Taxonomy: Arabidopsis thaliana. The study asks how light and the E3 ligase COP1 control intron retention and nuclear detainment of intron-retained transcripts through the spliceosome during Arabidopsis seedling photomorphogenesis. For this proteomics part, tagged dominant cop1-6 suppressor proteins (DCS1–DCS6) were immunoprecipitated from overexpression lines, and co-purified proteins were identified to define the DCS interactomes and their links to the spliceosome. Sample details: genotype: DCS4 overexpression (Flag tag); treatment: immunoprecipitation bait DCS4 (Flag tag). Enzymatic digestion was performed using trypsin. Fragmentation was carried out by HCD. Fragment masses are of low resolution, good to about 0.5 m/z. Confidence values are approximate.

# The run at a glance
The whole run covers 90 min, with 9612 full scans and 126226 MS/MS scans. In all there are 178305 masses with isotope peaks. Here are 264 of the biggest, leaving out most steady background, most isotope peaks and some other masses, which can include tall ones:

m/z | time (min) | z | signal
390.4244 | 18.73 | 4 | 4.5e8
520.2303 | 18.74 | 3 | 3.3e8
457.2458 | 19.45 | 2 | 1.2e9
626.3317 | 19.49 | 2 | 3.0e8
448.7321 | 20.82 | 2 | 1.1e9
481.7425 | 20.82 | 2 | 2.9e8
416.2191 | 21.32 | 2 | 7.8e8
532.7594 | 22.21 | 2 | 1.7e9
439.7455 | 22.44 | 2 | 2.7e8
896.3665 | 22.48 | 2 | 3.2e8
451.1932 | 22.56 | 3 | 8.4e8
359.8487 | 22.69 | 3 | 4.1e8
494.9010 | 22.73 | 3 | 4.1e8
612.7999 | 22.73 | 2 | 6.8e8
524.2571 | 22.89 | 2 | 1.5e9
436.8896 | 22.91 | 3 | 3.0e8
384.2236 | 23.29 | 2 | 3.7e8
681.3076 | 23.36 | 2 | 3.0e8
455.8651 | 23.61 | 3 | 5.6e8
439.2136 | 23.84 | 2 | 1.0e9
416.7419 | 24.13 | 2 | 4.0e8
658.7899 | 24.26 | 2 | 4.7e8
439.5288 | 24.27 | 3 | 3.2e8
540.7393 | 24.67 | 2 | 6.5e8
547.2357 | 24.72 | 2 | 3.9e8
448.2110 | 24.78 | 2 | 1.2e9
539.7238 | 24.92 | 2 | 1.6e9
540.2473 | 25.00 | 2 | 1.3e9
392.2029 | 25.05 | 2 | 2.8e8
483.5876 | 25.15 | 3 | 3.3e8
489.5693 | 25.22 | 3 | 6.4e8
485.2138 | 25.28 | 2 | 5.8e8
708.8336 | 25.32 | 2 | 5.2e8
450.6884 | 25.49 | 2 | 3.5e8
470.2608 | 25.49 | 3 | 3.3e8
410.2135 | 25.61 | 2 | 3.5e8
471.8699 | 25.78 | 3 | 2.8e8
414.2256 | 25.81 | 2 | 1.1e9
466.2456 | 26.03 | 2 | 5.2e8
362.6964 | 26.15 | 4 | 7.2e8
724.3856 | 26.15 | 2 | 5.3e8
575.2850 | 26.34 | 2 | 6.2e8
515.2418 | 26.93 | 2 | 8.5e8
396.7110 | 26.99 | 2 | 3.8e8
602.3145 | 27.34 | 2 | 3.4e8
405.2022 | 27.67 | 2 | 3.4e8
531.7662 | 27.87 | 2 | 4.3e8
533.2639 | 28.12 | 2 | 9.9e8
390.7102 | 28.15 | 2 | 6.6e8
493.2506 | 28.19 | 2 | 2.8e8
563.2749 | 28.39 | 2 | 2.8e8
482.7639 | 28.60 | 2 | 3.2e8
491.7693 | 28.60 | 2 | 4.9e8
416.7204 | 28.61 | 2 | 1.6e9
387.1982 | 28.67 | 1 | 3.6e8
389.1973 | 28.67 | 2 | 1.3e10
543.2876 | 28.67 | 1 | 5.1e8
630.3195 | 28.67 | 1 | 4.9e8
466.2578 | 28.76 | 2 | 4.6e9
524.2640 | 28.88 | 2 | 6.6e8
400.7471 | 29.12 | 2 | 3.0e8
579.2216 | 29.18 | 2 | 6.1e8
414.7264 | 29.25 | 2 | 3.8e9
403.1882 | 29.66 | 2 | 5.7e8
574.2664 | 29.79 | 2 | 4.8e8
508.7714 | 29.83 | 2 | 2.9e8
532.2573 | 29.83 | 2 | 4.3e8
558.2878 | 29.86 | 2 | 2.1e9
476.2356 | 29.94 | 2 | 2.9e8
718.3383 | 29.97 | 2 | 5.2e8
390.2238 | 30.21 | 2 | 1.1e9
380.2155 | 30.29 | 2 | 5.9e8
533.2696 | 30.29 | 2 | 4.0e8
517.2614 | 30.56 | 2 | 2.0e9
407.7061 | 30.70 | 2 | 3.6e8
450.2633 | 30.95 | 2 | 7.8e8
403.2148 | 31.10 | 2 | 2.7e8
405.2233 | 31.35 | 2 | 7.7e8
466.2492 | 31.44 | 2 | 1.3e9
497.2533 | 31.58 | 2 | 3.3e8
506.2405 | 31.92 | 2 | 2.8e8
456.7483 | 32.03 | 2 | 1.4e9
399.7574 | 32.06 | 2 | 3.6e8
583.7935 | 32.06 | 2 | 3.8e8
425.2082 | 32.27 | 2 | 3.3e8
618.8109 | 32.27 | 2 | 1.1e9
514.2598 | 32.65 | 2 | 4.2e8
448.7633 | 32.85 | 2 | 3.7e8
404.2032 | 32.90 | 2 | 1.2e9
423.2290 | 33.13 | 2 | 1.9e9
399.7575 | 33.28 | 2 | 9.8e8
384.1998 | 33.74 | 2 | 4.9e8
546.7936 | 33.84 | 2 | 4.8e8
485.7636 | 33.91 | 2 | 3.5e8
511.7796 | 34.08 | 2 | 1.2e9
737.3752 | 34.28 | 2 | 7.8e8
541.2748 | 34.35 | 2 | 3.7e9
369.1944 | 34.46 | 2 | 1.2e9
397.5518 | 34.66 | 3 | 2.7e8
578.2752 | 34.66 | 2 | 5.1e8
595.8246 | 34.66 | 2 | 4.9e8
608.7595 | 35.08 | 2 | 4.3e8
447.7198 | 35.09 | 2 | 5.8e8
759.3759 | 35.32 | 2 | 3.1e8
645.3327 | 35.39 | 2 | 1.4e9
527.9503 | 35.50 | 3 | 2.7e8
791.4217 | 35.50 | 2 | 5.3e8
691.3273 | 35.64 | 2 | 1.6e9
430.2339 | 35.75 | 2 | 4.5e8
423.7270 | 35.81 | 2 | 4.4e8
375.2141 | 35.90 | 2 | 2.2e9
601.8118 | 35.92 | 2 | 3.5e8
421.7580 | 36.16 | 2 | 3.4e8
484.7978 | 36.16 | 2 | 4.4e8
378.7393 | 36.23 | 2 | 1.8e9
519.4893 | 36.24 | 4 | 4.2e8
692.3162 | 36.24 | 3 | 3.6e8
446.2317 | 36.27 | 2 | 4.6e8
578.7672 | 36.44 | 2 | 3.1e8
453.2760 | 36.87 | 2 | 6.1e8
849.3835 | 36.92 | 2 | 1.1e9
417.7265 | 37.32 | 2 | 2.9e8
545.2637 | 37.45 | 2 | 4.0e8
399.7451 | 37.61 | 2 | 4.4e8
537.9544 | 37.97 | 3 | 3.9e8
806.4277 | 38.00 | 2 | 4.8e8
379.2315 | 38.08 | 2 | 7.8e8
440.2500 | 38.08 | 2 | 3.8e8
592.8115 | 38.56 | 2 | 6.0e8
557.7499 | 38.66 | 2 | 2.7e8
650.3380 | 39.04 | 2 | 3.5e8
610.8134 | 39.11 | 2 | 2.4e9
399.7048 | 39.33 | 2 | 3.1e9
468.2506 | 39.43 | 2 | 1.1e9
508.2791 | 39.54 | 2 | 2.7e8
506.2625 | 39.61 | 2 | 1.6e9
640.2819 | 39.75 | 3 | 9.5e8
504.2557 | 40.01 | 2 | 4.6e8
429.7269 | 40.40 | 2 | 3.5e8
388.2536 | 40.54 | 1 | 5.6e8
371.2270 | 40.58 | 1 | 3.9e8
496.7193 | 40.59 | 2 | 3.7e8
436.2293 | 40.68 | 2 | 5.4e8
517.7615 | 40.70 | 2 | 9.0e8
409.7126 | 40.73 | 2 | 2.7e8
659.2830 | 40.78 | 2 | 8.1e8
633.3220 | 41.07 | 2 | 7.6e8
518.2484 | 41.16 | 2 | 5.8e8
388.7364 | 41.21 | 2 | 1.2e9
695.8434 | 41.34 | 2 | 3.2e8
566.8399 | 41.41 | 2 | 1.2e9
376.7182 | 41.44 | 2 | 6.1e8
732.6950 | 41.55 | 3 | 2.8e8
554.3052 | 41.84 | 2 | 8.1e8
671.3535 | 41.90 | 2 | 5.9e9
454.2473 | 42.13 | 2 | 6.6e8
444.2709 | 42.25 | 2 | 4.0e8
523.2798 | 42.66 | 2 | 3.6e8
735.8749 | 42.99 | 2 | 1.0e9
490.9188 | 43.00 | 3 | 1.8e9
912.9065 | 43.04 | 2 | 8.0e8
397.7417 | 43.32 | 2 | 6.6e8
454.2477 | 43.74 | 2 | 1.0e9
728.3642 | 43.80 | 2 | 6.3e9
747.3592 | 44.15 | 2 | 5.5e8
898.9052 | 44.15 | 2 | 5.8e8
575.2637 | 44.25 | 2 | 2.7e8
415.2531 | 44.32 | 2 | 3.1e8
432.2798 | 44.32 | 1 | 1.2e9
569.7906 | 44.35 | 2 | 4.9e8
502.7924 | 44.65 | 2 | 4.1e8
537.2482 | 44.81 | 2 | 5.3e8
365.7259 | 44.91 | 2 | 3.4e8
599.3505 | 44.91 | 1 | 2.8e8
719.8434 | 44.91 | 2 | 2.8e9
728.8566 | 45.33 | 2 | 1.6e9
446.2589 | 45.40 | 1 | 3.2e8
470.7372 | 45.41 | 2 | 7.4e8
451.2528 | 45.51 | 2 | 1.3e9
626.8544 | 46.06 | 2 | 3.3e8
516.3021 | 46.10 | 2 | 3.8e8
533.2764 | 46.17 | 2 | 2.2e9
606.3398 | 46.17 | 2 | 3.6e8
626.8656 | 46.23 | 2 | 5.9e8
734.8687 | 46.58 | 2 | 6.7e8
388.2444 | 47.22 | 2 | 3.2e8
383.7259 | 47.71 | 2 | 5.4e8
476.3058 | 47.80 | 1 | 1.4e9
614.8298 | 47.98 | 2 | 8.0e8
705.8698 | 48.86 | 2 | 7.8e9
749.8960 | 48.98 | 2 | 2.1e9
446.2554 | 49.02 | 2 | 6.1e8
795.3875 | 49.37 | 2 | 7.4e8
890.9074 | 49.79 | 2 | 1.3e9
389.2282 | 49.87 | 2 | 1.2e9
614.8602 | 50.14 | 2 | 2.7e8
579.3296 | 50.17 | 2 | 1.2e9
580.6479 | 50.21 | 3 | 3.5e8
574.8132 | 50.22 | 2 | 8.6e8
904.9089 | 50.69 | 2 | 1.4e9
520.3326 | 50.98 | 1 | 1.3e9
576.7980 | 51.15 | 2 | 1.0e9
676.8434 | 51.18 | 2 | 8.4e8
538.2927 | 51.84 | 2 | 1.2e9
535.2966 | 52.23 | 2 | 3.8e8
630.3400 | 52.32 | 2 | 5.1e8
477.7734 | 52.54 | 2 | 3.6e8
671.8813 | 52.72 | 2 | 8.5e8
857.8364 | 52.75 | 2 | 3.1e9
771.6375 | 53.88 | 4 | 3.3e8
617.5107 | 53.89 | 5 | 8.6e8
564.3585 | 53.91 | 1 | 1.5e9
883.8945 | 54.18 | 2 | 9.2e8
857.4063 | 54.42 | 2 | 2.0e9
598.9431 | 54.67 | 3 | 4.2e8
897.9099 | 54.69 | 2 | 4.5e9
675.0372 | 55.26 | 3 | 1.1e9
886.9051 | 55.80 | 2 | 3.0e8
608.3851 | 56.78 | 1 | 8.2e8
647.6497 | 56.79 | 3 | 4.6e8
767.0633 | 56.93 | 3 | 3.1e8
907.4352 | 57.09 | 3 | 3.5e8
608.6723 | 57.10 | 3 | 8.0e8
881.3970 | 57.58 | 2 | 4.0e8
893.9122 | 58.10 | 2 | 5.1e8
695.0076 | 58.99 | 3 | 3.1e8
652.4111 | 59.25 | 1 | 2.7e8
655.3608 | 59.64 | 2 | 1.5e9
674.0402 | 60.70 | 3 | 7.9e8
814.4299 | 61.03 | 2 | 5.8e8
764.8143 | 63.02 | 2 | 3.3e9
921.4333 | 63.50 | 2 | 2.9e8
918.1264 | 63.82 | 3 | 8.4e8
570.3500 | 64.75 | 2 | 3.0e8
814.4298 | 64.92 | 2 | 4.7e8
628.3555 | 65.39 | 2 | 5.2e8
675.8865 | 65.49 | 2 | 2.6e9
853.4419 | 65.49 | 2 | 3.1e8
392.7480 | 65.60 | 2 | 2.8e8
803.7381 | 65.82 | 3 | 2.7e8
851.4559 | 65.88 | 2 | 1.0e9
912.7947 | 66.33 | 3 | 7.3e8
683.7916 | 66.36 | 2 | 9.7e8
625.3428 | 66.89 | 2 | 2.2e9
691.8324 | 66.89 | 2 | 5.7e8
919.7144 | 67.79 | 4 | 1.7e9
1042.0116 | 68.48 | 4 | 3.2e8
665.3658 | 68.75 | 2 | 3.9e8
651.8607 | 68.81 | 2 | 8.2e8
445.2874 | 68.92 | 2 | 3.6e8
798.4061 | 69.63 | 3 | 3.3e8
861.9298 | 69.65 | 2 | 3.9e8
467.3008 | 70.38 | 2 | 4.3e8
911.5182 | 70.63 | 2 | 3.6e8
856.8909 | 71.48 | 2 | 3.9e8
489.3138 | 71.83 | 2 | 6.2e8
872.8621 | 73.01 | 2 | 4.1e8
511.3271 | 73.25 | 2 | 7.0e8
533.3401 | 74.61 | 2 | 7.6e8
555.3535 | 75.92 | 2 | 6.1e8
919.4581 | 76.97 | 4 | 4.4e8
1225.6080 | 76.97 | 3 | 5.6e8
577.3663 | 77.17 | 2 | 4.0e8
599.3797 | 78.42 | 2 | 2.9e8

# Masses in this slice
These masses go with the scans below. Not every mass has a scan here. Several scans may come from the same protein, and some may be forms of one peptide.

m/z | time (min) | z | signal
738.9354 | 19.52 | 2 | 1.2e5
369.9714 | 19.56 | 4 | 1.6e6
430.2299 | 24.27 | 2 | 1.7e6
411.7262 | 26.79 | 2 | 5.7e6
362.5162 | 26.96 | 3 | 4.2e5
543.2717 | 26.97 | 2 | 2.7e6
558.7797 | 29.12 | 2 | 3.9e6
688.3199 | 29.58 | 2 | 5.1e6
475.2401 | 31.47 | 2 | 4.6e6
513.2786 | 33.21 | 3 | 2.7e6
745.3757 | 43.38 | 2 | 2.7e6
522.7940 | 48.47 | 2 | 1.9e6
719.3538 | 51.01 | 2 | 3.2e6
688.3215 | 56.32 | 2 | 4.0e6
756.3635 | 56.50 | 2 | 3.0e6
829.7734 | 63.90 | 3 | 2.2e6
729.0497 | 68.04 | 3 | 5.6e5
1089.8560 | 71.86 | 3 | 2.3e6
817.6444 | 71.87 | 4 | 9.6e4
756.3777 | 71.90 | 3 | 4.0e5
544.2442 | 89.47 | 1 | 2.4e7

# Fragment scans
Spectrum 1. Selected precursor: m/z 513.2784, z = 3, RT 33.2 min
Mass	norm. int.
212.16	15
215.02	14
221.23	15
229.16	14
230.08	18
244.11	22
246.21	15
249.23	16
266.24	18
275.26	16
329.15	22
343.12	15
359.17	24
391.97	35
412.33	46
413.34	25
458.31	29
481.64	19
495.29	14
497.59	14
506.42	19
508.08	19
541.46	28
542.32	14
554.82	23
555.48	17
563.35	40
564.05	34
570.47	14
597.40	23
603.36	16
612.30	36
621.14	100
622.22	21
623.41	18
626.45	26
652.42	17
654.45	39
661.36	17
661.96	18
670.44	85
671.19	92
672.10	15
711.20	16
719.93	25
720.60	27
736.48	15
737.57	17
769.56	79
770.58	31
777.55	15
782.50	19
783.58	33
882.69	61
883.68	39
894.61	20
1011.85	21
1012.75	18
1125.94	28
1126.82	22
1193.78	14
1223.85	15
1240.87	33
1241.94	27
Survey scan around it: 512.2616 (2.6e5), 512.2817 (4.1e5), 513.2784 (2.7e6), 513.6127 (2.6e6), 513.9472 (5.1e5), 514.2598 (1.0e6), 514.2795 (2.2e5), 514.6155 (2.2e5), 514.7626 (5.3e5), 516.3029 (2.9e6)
Ion assignments: 275.26 y2; 412.33 y3; 541.46 y4; 654.45 y5; 882.69 y7; 506.42 y8 2+; 563.35 y9 2+; 1240.87 y10; 621.14 y10 2+; 670.44 y11 2+; 719.93 y12 2+; 329.15 b6 2+; 564.05 b10 2+; 497.59 y8-H2O 2+; 711.20 y12-H2O 2+; 769.56 y6 or b7; 883.68 y7 isotope; 1241.94 y10 isotope
Match: VVVDNELDLEHKK - confident, 99%

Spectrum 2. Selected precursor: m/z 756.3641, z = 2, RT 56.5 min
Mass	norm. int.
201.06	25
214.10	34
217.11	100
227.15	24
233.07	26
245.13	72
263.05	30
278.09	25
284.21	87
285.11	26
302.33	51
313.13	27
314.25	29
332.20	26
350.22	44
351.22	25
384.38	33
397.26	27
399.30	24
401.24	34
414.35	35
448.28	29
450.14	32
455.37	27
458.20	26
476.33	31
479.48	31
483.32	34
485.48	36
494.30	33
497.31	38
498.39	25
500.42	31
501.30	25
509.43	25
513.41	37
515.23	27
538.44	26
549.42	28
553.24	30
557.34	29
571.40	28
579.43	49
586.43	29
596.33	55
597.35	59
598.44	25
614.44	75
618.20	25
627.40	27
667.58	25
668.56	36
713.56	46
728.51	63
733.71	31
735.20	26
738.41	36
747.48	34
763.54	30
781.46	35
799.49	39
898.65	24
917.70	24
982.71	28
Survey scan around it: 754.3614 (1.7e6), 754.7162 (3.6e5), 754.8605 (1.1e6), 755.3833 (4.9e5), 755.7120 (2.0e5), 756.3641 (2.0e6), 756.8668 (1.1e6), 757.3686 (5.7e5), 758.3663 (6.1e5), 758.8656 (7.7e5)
Ion assignments: 350.22 y3; 513.41 y4; 627.40 y6; 728.51 y7; 799.49 y8; 898.65 y9; 302.33 b3; 401.24 b4; 614.44 b6; 713.56 b7; 332.20 y3-H2O; 982.71 b11-NH3; 586.43 a6; 747.48 parent-H2O 2+
Match: TSLVNVVATGGYSED - confident, 99%

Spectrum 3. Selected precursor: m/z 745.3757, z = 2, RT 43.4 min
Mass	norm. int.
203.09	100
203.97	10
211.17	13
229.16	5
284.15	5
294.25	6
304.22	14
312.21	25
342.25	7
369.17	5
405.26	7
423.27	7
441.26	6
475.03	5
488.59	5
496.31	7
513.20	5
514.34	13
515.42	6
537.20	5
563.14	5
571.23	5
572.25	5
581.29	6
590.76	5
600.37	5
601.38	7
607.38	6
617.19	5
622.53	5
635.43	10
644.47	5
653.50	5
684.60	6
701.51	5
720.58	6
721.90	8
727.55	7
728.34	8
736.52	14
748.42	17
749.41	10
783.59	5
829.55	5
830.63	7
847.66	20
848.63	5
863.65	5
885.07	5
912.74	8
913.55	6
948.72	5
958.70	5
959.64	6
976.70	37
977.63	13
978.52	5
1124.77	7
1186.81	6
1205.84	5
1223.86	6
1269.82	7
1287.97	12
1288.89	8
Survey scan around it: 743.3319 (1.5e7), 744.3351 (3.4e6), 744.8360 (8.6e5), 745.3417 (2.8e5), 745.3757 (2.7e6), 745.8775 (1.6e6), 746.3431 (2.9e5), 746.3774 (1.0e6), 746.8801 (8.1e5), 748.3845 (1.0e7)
Ion assignments: 203.09 y2; 304.22 y3; 514.34 y5; 405.26 b3; 635.43 b5; 748.42 b6; 847.66 b7; 976.70 b8; 1186.81 b10; 1287.97 b11; 496.31 y5-H2O; 617.19 b5-H2O; 829.55 b7-H2O; 959.64 b8-NH3; 1269.82 b11-H2O; 607.38 a5; 736.52 parent-H2O 2+; 515.42 y5 isotope; 749.41 b6 isotope; 848.63 b7 isotope; 977.63 b8 isotope; 1288.89 b11 isotope
Match: M(+15.99)KETEIVEPLTPS - confident, 99%

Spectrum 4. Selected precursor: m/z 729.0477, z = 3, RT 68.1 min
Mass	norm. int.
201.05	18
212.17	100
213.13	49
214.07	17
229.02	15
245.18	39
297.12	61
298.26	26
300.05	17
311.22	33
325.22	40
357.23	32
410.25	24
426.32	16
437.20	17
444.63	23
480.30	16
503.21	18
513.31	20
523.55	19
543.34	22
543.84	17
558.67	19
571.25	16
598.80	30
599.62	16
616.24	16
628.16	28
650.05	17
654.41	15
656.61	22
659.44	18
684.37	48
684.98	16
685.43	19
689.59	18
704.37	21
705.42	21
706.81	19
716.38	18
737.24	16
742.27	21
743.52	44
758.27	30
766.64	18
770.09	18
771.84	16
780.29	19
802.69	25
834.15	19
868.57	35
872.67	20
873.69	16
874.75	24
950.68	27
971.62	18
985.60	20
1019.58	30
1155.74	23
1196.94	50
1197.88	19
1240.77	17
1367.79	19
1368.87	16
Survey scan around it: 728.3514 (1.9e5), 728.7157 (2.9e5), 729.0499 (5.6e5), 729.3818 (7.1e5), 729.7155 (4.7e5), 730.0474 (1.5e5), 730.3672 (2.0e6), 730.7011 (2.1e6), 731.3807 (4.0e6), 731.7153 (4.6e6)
Ion assignments: 357.23 y3; 444.63 y4; 656.61 y6; 743.52 y7; 872.67 y8; 985.60 y9; 1196.94 y11; 598.80 y11 2+; 503.21 b5; 1019.58 b20 2+; 426.32 y4-H2O; 1197.88 y11 isotope
Match: GESTQGESIVPNIESIVSPIK isolated at M+1 - likely, 65%; else GESTQGESIVPN(+0.98)IESIVSPIK - unlikely, 20%

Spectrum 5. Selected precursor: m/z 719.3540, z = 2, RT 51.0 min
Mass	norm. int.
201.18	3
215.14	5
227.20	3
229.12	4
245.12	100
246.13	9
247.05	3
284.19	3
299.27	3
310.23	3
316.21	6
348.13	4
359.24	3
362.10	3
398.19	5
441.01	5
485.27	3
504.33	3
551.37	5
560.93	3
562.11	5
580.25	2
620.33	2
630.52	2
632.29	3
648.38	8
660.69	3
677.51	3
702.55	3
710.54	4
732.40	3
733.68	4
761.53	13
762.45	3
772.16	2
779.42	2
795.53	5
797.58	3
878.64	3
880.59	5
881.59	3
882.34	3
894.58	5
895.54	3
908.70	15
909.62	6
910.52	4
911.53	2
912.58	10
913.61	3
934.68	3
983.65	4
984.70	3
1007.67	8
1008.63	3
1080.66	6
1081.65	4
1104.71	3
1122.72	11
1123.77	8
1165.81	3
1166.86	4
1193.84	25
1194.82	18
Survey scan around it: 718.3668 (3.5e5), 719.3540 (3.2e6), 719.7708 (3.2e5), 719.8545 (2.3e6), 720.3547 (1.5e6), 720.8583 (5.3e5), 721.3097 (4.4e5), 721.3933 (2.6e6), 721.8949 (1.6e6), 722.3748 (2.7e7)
Ion assignments: 245.12 y2; 316.21 y3; 677.51 y6; 648.38 b6; 761.53 b7; 908.70 b8; 1007.67 b9; 1122.72 b10; 1193.84 b11; 227.20 y2-H2O; 630.52 b6-H2O; 1104.71 b10-H2O; 762.45 b7 isotope; 909.62 b8 isotope; 1008.63 b9 isotope; 1123.77 b10 isotope; 1194.82 b11 isotope
Match: LPHGDQLFVDAPE - confident, 99%

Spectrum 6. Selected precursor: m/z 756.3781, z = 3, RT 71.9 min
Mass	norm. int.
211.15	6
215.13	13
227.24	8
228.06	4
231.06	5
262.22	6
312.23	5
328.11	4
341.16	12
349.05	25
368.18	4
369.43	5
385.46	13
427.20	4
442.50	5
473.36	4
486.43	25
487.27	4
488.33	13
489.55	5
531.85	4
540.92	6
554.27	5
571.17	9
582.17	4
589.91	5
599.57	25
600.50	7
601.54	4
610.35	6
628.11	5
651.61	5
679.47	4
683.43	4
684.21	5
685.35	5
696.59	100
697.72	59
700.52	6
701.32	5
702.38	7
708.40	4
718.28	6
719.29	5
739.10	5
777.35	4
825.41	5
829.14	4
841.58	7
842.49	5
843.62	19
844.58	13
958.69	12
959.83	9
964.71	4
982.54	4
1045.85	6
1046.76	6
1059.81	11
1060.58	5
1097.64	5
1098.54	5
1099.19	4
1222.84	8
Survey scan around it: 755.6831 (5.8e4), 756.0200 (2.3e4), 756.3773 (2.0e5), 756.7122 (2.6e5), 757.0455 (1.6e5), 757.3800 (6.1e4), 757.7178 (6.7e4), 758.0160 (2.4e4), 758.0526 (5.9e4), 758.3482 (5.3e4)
Ion assignments: 385.46 y3; 486.43 y4; 599.57 y5; 696.59 y6; 349.05 y6 2+; 843.62 y7; 958.69 y8; 1059.81 y9; 1222.84 y10; 215.13 b2; 487.27 y4 isotope; 600.50 y5 isotope; 697.72 y6 isotope; 844.58 y7 isotope; 959.83 y8 isotope
Match: VDIPENFTEYTDFPITPIR - confident, 99%

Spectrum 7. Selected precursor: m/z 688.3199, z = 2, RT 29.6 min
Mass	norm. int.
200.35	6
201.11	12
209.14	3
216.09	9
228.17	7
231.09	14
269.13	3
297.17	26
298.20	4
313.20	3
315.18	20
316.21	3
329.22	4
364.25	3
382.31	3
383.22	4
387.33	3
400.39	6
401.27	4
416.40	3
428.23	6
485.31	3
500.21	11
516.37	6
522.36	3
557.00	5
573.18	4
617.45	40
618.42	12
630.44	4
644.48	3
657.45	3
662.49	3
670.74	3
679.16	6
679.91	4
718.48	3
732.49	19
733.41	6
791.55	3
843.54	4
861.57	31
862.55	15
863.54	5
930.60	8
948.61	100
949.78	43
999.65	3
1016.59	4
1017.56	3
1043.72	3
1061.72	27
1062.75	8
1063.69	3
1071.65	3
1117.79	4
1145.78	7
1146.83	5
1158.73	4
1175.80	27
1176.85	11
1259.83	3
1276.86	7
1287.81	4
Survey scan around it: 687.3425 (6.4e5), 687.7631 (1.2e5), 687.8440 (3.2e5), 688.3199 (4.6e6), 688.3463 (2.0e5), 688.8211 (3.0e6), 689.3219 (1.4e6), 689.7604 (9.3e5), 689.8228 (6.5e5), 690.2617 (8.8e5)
Ion assignments: 231.09 y2; 516.37 y4; 617.45 y5; 732.49 y6; 861.57 y7; 948.61 y8; 1061.72 y9; 1175.80 y10; 1276.86 y11; 201.11 b2; 315.18 b3; 428.23 b4; 644.48 b6; 1016.59 b9; 1145.78 b10; 930.60 y8-H2O; 1043.72 y9-H2O; 1158.73 y10-NH3; 297.17 b3-H2O; 999.65 b9-NH3; 400.39 a4; 618.42 y5 isotope; 733.41 y6 isotope; 862.55 y7 isotope; 949.78 y8 isotope; 1017.56 b9 isotope; 1062.75 y9 isotope; 1146.83 b10 isotope; 1176.85 y10 isotope
Match: VTNLSEDTREPD - confident, 99%

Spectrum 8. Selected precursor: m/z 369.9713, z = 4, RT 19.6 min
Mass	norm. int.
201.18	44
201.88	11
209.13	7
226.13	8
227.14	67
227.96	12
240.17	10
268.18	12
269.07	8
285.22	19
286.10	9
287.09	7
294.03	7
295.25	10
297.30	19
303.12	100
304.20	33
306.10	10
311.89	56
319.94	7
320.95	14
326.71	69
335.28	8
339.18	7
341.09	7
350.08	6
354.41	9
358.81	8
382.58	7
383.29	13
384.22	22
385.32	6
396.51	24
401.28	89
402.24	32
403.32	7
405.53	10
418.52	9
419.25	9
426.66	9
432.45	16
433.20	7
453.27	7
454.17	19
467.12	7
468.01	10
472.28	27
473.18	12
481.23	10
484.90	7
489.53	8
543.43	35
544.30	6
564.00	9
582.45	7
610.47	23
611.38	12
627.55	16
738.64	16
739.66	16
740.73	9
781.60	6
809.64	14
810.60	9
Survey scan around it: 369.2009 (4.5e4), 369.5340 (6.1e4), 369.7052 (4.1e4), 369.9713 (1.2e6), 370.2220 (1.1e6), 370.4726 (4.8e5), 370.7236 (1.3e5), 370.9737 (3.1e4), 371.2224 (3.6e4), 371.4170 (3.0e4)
Ion assignments: 401.28 y3; 201.18 y3 2+; 472.28 y4; 543.43 y5; 739.66 y7; 285.22 b2; 481.23 b4; 610.47 b5; 738.64 b6; 418.52 b7 2+; 468.01 b8 2+; 383.29 y3-H2O; 384.22 y3-NH3; 268.18 b2-NH3; 354.41 a3; 582.45 a5; 385.32 y3-NH3 isotope; 402.24 y3 isotope; 473.18 y4 isotope; 544.30 y5 isotope; 611.38 b5 isotope; 740.73 y7 isotope
Match: RKPVEKPVAAPER - confident, 99%

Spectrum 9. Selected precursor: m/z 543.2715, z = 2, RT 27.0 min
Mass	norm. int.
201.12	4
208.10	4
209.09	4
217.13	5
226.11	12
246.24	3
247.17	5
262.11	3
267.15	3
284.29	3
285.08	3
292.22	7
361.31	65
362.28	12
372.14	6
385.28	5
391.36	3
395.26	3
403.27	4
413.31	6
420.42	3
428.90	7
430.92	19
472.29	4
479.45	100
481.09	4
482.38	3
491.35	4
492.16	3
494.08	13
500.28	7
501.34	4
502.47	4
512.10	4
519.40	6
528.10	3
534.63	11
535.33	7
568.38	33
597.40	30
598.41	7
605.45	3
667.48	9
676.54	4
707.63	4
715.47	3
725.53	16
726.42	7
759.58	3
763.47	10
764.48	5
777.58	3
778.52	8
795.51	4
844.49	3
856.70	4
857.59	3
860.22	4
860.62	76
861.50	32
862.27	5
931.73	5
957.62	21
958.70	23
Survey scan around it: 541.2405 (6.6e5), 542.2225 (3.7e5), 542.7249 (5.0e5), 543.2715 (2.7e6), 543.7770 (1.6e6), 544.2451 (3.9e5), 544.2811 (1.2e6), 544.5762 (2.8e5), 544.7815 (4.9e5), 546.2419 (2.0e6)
Ion assignments: 361.31 y2; 605.45 y4; 763.47 y6; 860.62 y7; 430.92 y7 2+; 957.62 y8; 479.45 y8 2+; 226.11 b2; 725.53 b7; 534.63 parent-H2O 2+; 362.28 y2 isotope; 726.42 b7 isotope; 764.48 y6 isotope; 861.50 y7 isotope
Match: KPPSAEDWR - confident, 98%

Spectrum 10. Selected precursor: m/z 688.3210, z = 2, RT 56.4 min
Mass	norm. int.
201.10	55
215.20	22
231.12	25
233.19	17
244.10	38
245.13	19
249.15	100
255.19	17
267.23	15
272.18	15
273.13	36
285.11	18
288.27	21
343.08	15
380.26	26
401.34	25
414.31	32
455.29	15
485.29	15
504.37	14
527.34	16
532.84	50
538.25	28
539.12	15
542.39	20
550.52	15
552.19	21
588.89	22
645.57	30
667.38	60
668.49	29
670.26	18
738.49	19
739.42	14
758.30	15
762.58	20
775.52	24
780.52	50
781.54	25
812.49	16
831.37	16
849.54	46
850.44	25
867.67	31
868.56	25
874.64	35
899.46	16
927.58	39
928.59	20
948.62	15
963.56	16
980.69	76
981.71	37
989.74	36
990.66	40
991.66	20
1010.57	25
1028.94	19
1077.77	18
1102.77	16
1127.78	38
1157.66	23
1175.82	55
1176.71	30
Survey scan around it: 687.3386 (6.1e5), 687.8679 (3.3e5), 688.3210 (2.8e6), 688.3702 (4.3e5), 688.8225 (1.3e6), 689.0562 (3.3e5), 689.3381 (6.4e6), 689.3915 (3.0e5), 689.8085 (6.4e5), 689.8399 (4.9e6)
Ion assignments: 249.15 y2; 775.52 y6; 1175.82 y10; 201.10 b2; 738.49 b7; 867.67 b8; 980.69 b9; 1127.78 b10; 1157.66 y10-H2O; 849.54 b8-H2O; 288.27 a3; 850.44 b8-H2O isotope; 981.71 b9 isotope; 1176.71 y10 isotope
Match: TVDDGIHELFTE - confident, 98%

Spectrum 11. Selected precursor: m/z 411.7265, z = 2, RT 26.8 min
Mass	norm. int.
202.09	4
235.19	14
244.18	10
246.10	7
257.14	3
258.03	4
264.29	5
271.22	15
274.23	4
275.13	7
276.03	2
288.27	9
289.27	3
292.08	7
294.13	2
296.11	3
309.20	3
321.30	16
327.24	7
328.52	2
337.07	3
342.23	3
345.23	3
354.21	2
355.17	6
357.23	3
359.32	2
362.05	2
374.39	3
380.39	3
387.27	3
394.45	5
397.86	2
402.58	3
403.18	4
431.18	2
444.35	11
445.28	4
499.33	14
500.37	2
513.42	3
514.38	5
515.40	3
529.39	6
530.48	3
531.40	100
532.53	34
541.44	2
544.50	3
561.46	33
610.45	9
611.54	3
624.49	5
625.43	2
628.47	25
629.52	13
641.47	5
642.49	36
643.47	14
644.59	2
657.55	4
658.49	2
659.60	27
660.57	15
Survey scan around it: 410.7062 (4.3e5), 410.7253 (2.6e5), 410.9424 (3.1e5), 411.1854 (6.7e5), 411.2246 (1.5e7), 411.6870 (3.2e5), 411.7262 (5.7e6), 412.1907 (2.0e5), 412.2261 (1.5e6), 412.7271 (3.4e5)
Ion assignments: 288.27 y2; 387.27 y3; 444.35 y4; 531.40 y5; 659.60 y6; 271.22 y2-NH3; 513.42 y5-H2O; 514.38 y5-NH3; 641.47 y6-H2O; 321.30 y6-H2O 2+; 274.23 b2-H2O; 275.13 b2-NH3; 264.29 a2; 445.28 y4 isotope; 532.53 y5 isotope; 660.57 y6 isotope
Match: YQSGVLR - confident, 98%

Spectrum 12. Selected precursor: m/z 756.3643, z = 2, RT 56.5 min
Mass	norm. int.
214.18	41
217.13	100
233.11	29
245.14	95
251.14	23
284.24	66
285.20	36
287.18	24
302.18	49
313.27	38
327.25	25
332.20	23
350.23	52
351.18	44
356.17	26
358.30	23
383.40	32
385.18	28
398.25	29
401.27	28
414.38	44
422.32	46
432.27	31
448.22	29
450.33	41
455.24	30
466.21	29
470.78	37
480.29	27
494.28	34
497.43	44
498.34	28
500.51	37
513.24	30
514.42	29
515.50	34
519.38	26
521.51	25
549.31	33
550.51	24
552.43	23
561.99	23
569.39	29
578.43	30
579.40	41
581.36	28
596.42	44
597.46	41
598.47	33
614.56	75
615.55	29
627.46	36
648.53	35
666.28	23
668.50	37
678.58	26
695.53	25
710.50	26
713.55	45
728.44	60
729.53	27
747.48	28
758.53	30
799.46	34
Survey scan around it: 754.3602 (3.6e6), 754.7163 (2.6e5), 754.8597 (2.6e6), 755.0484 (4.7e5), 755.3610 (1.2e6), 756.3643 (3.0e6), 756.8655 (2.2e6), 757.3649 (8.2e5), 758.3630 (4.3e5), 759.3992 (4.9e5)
The same precursor as scan 2 and at about the same time. Recurring here: scan 2's b4, b6, b7, y3, y4, y6, y7 and y8.
Ion assignments: 350.23 y3; 513.24 y4; 627.46 y6; 728.44 y7; 799.46 y8; 302.18 b3; 401.27 b4; 515.50 b5; 614.56 b6; 713.55 b7; 332.20 y3-H2O; 383.40 b4-H2O; 497.43 b5-H2O; 695.53 b7-H2O; 747.48 parent-H2O 2+; 615.55 b6 isotope; 729.53 y7 isotope
Match: TSLVNVVATGGYSED - confident, 99%

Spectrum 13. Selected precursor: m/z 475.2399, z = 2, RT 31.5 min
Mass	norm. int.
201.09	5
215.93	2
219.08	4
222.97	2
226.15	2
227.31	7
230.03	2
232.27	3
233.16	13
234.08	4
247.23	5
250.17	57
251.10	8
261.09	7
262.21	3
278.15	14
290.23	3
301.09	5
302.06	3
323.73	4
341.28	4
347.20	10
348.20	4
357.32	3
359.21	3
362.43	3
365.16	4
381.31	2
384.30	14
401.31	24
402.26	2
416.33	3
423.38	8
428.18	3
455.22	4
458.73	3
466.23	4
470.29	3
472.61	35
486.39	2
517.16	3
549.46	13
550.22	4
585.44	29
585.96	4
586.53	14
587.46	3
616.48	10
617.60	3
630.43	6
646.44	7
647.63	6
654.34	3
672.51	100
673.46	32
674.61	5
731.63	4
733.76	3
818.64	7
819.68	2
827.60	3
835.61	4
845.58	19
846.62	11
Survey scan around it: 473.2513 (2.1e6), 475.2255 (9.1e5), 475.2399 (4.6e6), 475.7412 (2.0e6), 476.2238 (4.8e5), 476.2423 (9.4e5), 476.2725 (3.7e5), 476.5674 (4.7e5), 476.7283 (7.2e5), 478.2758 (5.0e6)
Ion assignments: 401.31 y3; 585.44 y5; 672.51 y6; 835.61 y7; 278.15 b2; 365.16 b3; 549.46 b5; 646.44 b6; 384.30 y3-NH3; 347.20 b3-H2O; 250.17 a2; 402.26 y3 isotope; 673.46 y6 isotope
Match: NYSLAPER - confident, 99%

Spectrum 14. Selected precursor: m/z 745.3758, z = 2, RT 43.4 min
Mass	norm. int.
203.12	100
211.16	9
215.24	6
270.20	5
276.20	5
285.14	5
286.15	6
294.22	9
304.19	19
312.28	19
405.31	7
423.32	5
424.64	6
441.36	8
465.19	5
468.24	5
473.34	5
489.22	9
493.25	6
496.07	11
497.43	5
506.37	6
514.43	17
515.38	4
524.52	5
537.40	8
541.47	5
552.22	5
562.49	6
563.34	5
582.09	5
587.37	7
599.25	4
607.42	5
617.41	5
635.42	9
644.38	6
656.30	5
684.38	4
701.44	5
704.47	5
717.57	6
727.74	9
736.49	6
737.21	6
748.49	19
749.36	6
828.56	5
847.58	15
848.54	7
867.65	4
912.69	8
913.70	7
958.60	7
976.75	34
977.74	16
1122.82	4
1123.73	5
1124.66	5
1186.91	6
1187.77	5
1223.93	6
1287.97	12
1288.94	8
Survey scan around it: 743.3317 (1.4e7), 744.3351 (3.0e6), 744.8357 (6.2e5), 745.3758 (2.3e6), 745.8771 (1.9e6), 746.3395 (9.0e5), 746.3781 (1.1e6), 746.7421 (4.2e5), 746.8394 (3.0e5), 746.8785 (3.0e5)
Same precursor as scan 3 and at about the same time. Recurring here: scan 3's b5, b6, b7, b8, b11, y2, y3 and y5.
Ion assignments: 203.12 y2; 304.19 y3; 514.43 y5; 276.20 b2; 405.31 b3; 506.37 b4; 635.42 b5; 748.49 b6; 847.58 b7; 976.75 b8; 537.40 b9 2+; 1287.97 b11; 497.43 y5-NH3; 617.41 b5-H2O; 958.60 b8-H2O; 607.42 a5; 489.22 b4-NH3 or b8 2+; 736.49 parent-H2O 2+; 515.38 y5 isotope; 749.36 b6 isotope; 848.54 b7 isotope; 977.74 b8 isotope; 1288.94 b11 isotope
Match: M(+15.99)KETEIVEPLTPS - confident, 99%

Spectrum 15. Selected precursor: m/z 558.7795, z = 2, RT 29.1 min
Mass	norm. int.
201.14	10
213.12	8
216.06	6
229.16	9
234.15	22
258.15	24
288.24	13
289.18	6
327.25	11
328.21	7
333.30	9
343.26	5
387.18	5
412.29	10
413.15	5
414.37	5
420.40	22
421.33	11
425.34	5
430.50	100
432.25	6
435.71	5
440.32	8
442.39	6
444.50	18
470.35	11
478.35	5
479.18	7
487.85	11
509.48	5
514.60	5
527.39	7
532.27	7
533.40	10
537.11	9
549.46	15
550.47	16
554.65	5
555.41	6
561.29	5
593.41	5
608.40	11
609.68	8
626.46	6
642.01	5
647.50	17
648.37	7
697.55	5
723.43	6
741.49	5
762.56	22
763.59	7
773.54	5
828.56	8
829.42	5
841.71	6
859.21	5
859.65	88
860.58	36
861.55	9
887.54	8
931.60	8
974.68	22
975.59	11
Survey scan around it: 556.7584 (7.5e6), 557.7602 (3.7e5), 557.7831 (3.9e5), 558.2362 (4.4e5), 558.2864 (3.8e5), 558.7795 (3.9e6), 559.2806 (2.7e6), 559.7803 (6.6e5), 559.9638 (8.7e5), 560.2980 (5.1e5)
Ion assignments: 234.15 y2; 333.30 y3; 420.40 y4; 533.40 y5; 647.50 y6; 762.56 y7; 859.65 y8; 430.50 y8 2+; 974.68 y9; 487.85 y9 2+; 258.15 b3; 470.35 b5; 697.55 b7; 841.71 y8-H2O; 327.25 a4; 648.37 y6 isotope; 763.59 y7 isotope; 860.58 y8 isotope; 975.59 y9 isotope
Match: AADPDNLSVSK - confident, 99%

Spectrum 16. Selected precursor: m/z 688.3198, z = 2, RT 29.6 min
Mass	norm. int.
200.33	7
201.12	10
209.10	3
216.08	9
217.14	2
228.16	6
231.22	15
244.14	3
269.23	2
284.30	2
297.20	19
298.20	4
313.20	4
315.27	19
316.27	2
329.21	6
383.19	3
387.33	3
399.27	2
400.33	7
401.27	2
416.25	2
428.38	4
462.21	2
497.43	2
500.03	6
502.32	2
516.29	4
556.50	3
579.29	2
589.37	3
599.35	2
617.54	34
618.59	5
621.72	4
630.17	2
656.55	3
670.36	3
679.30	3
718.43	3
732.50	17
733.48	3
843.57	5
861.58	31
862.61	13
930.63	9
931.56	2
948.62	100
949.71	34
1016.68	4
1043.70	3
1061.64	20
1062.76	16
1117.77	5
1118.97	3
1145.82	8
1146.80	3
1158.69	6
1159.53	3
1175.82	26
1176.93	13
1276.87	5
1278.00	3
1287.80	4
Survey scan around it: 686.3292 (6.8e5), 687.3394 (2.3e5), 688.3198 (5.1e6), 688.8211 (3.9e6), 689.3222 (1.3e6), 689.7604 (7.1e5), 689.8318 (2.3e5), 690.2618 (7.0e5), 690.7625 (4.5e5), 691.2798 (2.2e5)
Same precursor as scan 7 and at about the same time. Shared peaks include that scan's y4, y5, y6, y7, y8, y9, y10 and y11.
Ion assignments: 231.22 y2; 516.29 y4; 617.54 y5; 732.50 y6; 861.58 y7; 948.62 y8; 1061.64 y9; 1175.82 y10; 1276.87 y11; 201.12 b2; 315.27 b3; 428.38 b4; 1016.68 b9; 1145.82 b10; 930.63 y8-H2O; 1043.70 y9-H2O; 1158.69 y10-NH3; 297.20 b3-H2O; 497.43 b5-H2O; 400.33 a4; 1117.77 a10; 618.59 y5 isotope; 733.48 y6 isotope; 862.61 y7 isotope; 949.71 y8 isotope; 1062.76 y9 isotope; 1146.80 b10 isotope; 1159.53 y10-NH3 isotope; 1176.93 y10 isotope; 1278.00 y11 isotope
Match: VTNLSEDTREPD - confident, 99%

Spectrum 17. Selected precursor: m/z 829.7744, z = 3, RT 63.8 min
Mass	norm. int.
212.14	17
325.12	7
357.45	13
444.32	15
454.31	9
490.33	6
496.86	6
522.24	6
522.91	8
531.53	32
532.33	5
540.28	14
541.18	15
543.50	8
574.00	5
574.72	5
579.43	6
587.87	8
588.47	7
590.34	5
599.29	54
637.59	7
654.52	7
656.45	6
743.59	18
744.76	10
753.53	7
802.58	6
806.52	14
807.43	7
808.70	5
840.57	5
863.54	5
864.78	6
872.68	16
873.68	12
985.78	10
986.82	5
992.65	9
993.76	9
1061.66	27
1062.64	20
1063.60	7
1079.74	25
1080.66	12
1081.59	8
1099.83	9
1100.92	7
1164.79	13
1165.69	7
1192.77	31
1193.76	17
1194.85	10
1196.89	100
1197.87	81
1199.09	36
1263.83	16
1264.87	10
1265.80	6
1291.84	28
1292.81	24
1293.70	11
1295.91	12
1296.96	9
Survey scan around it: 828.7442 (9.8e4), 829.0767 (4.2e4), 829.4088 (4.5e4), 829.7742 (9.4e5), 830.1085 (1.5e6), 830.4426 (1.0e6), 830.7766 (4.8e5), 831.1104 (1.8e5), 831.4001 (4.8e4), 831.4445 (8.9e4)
Ion assignments: 357.45 y3; 444.32 y4; 543.50 y5; 743.59 y7; 872.68 y8; 985.78 y9; 1099.83 y10; 1196.89 y11; 599.29 y11 2+; 1295.91 y12; 490.33 b4; 806.52 b7; 863.54 b8; 992.65 b9; 496.86 b9 2+; 1079.74 b10; 1192.77 b11; 1291.84 b12; 808.70 b15 2+; 1061.66 b10-H2O; 531.53 b10-H2O 2+; 587.87 b11-H2O 2+; 637.59 b12-H2O 2+; 744.76 y7 isotope; 807.43 b7 isotope; 986.82 y9 isotope; 1080.66 b10 isotope; 1100.92 y10 isotope; 1193.76 b11 isotope; 1197.87 y11 isotope; 1292.81 b12 isotope; 1296.96 y12 isotope
Match: FRGESTQGESIVPNIESIVSPIK - confident, 99%

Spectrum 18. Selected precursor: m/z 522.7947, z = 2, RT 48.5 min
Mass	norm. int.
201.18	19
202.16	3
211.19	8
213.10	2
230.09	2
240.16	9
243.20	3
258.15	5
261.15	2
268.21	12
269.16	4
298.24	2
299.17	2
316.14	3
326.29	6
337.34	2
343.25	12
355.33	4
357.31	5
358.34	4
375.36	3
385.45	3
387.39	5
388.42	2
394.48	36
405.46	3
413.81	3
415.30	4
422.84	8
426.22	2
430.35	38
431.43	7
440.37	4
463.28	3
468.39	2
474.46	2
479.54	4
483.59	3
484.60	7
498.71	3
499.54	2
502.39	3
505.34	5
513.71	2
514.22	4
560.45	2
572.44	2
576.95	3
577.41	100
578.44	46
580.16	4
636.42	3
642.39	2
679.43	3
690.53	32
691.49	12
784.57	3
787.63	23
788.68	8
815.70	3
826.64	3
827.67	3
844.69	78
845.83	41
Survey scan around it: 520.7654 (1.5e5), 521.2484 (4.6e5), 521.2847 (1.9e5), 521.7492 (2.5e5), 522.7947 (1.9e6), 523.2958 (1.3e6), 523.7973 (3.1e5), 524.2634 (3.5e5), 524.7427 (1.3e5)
Ion assignments: 343.25 y3; 430.35 y4; 577.41 y5; 690.53 y6; 787.63 y7; 394.48 y7 2+; 844.69 y8; 422.84 y8 2+; 201.18 b2; 258.15 b3; 355.33 b4; 468.39 b5; 326.29 y3-NH3; 826.64 y8-H2O; 240.16 b3-H2O; 431.43 y4 isotope; 578.44 y5 isotope; 691.49 y6 isotope; 788.68 y7 isotope; 845.83 y8 isotope
Match: SLGPIFSPAR - confident, 99%

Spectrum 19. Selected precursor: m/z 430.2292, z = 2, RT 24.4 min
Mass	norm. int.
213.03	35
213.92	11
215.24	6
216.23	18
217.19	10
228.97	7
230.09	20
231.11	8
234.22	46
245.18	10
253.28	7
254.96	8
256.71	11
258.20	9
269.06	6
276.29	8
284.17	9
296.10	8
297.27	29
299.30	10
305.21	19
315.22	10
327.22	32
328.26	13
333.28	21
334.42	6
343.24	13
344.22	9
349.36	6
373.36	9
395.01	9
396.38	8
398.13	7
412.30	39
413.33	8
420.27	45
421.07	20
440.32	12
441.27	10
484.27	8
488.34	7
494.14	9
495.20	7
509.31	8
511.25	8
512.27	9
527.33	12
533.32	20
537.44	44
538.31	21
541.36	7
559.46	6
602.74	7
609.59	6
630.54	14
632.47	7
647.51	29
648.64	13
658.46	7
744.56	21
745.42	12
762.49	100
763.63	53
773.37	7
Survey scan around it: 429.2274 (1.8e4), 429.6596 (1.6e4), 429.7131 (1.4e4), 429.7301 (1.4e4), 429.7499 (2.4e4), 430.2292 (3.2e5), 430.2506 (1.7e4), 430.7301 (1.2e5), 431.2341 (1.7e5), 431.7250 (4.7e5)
Compared with scan 15, the neutral mass is about 257.10 Da lighter. Recurring here: that scan's y2, y3, y4, y5, y6 and y7. Moved by the same mass: scan 15's b5 to 213.03 (b2 here), b7 to 440.32 (b4 here).
Ion assignments: 234.22 y2; 333.28 y3; 420.27 y4; 533.32 y5; 647.51 y6; 762.49 y7; 213.03 b2; 327.22 b3; 440.32 b4; 527.33 b5; 216.23 y2-H2O; 509.31 b5-H2O; 299.30 a3; 315.22 y3-H2O or y6-H2O 2+; 648.64 y6 isotope; 763.63 y7 isotope
Match: PDNLSVSK - confident, 99%

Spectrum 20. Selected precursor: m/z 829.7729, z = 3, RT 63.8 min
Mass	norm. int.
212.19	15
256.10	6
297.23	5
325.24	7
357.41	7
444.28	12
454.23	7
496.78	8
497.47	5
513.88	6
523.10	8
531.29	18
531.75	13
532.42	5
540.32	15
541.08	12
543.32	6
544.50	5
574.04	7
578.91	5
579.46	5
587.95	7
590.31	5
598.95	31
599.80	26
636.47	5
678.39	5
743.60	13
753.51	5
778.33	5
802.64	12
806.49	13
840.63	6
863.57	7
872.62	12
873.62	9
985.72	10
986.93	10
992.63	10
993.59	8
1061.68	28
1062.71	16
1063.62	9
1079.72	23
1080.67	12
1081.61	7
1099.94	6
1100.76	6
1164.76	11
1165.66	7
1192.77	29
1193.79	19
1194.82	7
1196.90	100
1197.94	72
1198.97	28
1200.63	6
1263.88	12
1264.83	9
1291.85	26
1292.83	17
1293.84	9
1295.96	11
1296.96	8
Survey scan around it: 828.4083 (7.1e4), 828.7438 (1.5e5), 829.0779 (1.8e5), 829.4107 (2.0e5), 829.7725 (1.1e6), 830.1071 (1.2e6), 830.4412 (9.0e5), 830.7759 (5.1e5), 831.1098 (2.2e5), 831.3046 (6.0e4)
Same precursor as scan 17 and at about the same time. Shared peaks include that scan's y3, y7, y8, y9, y10, y11, y11 2+ and y12.
Ion assignments: 357.41 y3; 743.60 y7; 872.62 y8; 985.72 y9; 1099.94 y10; 1196.90 y11; 598.95 y11 2+; 1295.96 y12; 678.39 b6; 806.49 b7; 863.57 b8; 992.63 b9; 1079.72 b10; 1192.77 b11; 1291.85 b12; 1061.68 b10-H2O; 587.95 b11-H2O 2+; 873.62 y8 isotope; 1062.71 b10-H2O isotope; 1080.67 b10 isotope; 1193.79 b11 isotope; 1197.94 y11 isotope; 1292.83 b12 isotope; 1296.96 y12 isotope
Match: FRGESTQGESIVPNIESIVSPIK - confident, 99%

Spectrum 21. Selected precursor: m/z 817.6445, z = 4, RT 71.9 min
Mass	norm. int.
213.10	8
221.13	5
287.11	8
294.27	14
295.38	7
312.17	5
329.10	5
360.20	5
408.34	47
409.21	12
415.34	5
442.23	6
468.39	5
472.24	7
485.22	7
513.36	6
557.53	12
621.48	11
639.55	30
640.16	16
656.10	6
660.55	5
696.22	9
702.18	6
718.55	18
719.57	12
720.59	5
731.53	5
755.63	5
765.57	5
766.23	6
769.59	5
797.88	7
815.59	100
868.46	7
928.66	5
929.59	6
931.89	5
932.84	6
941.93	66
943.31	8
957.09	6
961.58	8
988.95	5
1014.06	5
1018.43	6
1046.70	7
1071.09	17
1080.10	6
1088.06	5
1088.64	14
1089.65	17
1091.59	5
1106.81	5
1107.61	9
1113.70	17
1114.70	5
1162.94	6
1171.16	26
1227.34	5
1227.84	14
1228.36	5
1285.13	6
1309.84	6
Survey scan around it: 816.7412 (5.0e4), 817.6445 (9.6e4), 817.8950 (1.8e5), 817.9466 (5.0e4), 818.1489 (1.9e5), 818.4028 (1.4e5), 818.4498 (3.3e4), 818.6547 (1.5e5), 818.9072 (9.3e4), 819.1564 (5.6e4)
Ion assignments: 621.48 y5; 718.55 y6; 815.59 y7; 408.34 y7 2+; 928.66 y8; 442.23 b5; 513.36 b6; 769.59 b15 2+; 1046.70 b20 2+; 1227.34 b23 2+
Match: SPSGIANSSYFDSHSQTDPLTFLPPGFLER - probable, 90%

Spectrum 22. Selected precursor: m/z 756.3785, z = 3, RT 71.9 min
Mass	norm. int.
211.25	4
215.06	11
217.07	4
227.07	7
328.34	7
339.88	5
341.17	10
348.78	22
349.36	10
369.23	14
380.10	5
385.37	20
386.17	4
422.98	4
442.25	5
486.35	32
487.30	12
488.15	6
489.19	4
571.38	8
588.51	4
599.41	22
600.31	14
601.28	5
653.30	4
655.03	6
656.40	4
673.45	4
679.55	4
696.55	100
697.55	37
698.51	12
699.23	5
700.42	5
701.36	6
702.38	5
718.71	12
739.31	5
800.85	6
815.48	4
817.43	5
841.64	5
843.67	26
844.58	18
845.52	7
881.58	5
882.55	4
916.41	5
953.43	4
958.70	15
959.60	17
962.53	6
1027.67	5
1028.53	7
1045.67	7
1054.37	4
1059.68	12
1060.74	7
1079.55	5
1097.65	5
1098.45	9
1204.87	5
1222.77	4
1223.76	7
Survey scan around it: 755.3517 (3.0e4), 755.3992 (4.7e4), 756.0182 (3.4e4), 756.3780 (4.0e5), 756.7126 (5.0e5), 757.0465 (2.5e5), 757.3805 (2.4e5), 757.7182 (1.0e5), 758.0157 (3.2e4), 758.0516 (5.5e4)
The same precursor as scan 6 and at about the same time. Recurring here: scan 6's y4, y5, y6, y6 2+, y7, y8, y9 and y10.
Ion assignments: 385.37 y3; 486.35 y4; 599.41 y5; 696.55 y6; 348.78 y6 2+; 843.67 y7; 958.70 y8; 1059.68 y9; 1222.77 y10; 215.06 b2; 328.34 b3; 815.48 b7; 916.41 b8; 1045.67 b9; 679.55 y6-NH3; 487.30 y4 isotope; 697.55 y6 isotope; 844.58 y7 isotope; 1060.74 y9 isotope
Match: VDIPENFTEYTDFPITPIR - confident, 99%

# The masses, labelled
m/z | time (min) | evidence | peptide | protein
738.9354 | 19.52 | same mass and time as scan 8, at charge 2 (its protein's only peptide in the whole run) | RKPVEKPVAAPER | Nuclear transport factor 2 (NTF2) family protein with RNA binding (RRM-RBD-RNP motifs) domain-containing protein (F4IT98) (rests on one peptide)
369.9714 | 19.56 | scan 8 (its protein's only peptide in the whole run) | RKPVEKPVAAPER | Nuclear transport factor 2 (NTF2) family protein with RNA binding (RRM-RBD-RNP motifs) domain-containing protein (F4IT98) (rests on one peptide)
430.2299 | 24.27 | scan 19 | PDNLSVSK | ARL8A (or a close relative)
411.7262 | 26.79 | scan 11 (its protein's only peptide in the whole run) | YQSGVLR | SAC1 (rests on one peptide)
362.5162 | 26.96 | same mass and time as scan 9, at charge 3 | KPPSAEDWR | HAT
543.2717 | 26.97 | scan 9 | KPPSAEDWR | HAT
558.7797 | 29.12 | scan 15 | AADPDNLSVSK | ARL8A (or a close relative)
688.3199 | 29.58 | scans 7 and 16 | VTNLSEDTREPD | EIF3G1
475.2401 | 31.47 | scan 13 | NYSLAPER | At4g31490 (or a close relative)
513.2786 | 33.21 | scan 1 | VVVDNELDLEHKK | PAP10
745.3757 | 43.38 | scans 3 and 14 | M(+15.99)KETEIVEPLTPS | At4g31490 (or a close relative)
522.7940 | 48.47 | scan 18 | SLGPIFSPAR | hypothetical protein (A0A7G2F0P1)
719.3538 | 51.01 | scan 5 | LPHGDQLFVDAPE | At4g31490
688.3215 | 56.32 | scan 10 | TVDDGIHELFTE | HAT
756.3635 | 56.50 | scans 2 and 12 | TSLVNVVATGGYSED | ARL8A (or a close relative)
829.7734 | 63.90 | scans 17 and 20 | FRGESTQGESIVPNIESIVSPIK | hypothetical protein (A0A7G2F0P1)
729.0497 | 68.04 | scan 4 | GESTQGESIVPNIESIVSPIK isolated at M+1 (uncertain) | hypothetical protein (A0A7G2F0P1)
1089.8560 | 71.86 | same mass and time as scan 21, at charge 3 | SPSGIANSSYFDSHSQTDPLTFLPPGFLER | UGT72B1
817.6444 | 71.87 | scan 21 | SPSGIANSSYFDSHSQTDPLTFLPPGFLER | UGT72B1
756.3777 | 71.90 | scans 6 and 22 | VDIPENFTEYTDFPITPIR | hypothetical protein (A0A7G2F0P1)
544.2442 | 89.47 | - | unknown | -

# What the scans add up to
- Scans 2, 12, 15 and 19: 3 peptides of ADP-ribosylation factor-like protein 8a (ARL8A, Q8VY57). These scans cover residues 33-47 and 97-107 of its 184 residues. Each could also come from a close relative.
- Scans 3, 5, 13 and 14: 3 peptides of Coatomer subunit beta-2 (At4g31490, Q9SV20). These scans cover residues 123-135, 161-173 and 775-782 of its 948 residues. 2 of the peptides could also come from a close relative.
- Scans 4, 6, 17, 18, 20 and 22: 4 peptides of hypothetical protein (AT9943_LOCUS14584, A0A7G2F0P1). These scans cover residues 219-237, 311-333 and 401-410 of its 1947 residues.
- Scans 9 and 10: 2 peptides of Zinc finger BED domain-containing protein DAYSLEEPER (HAT, Q9M2N5). These scans cover residues 428-436 and 543-554 of its 696 residues.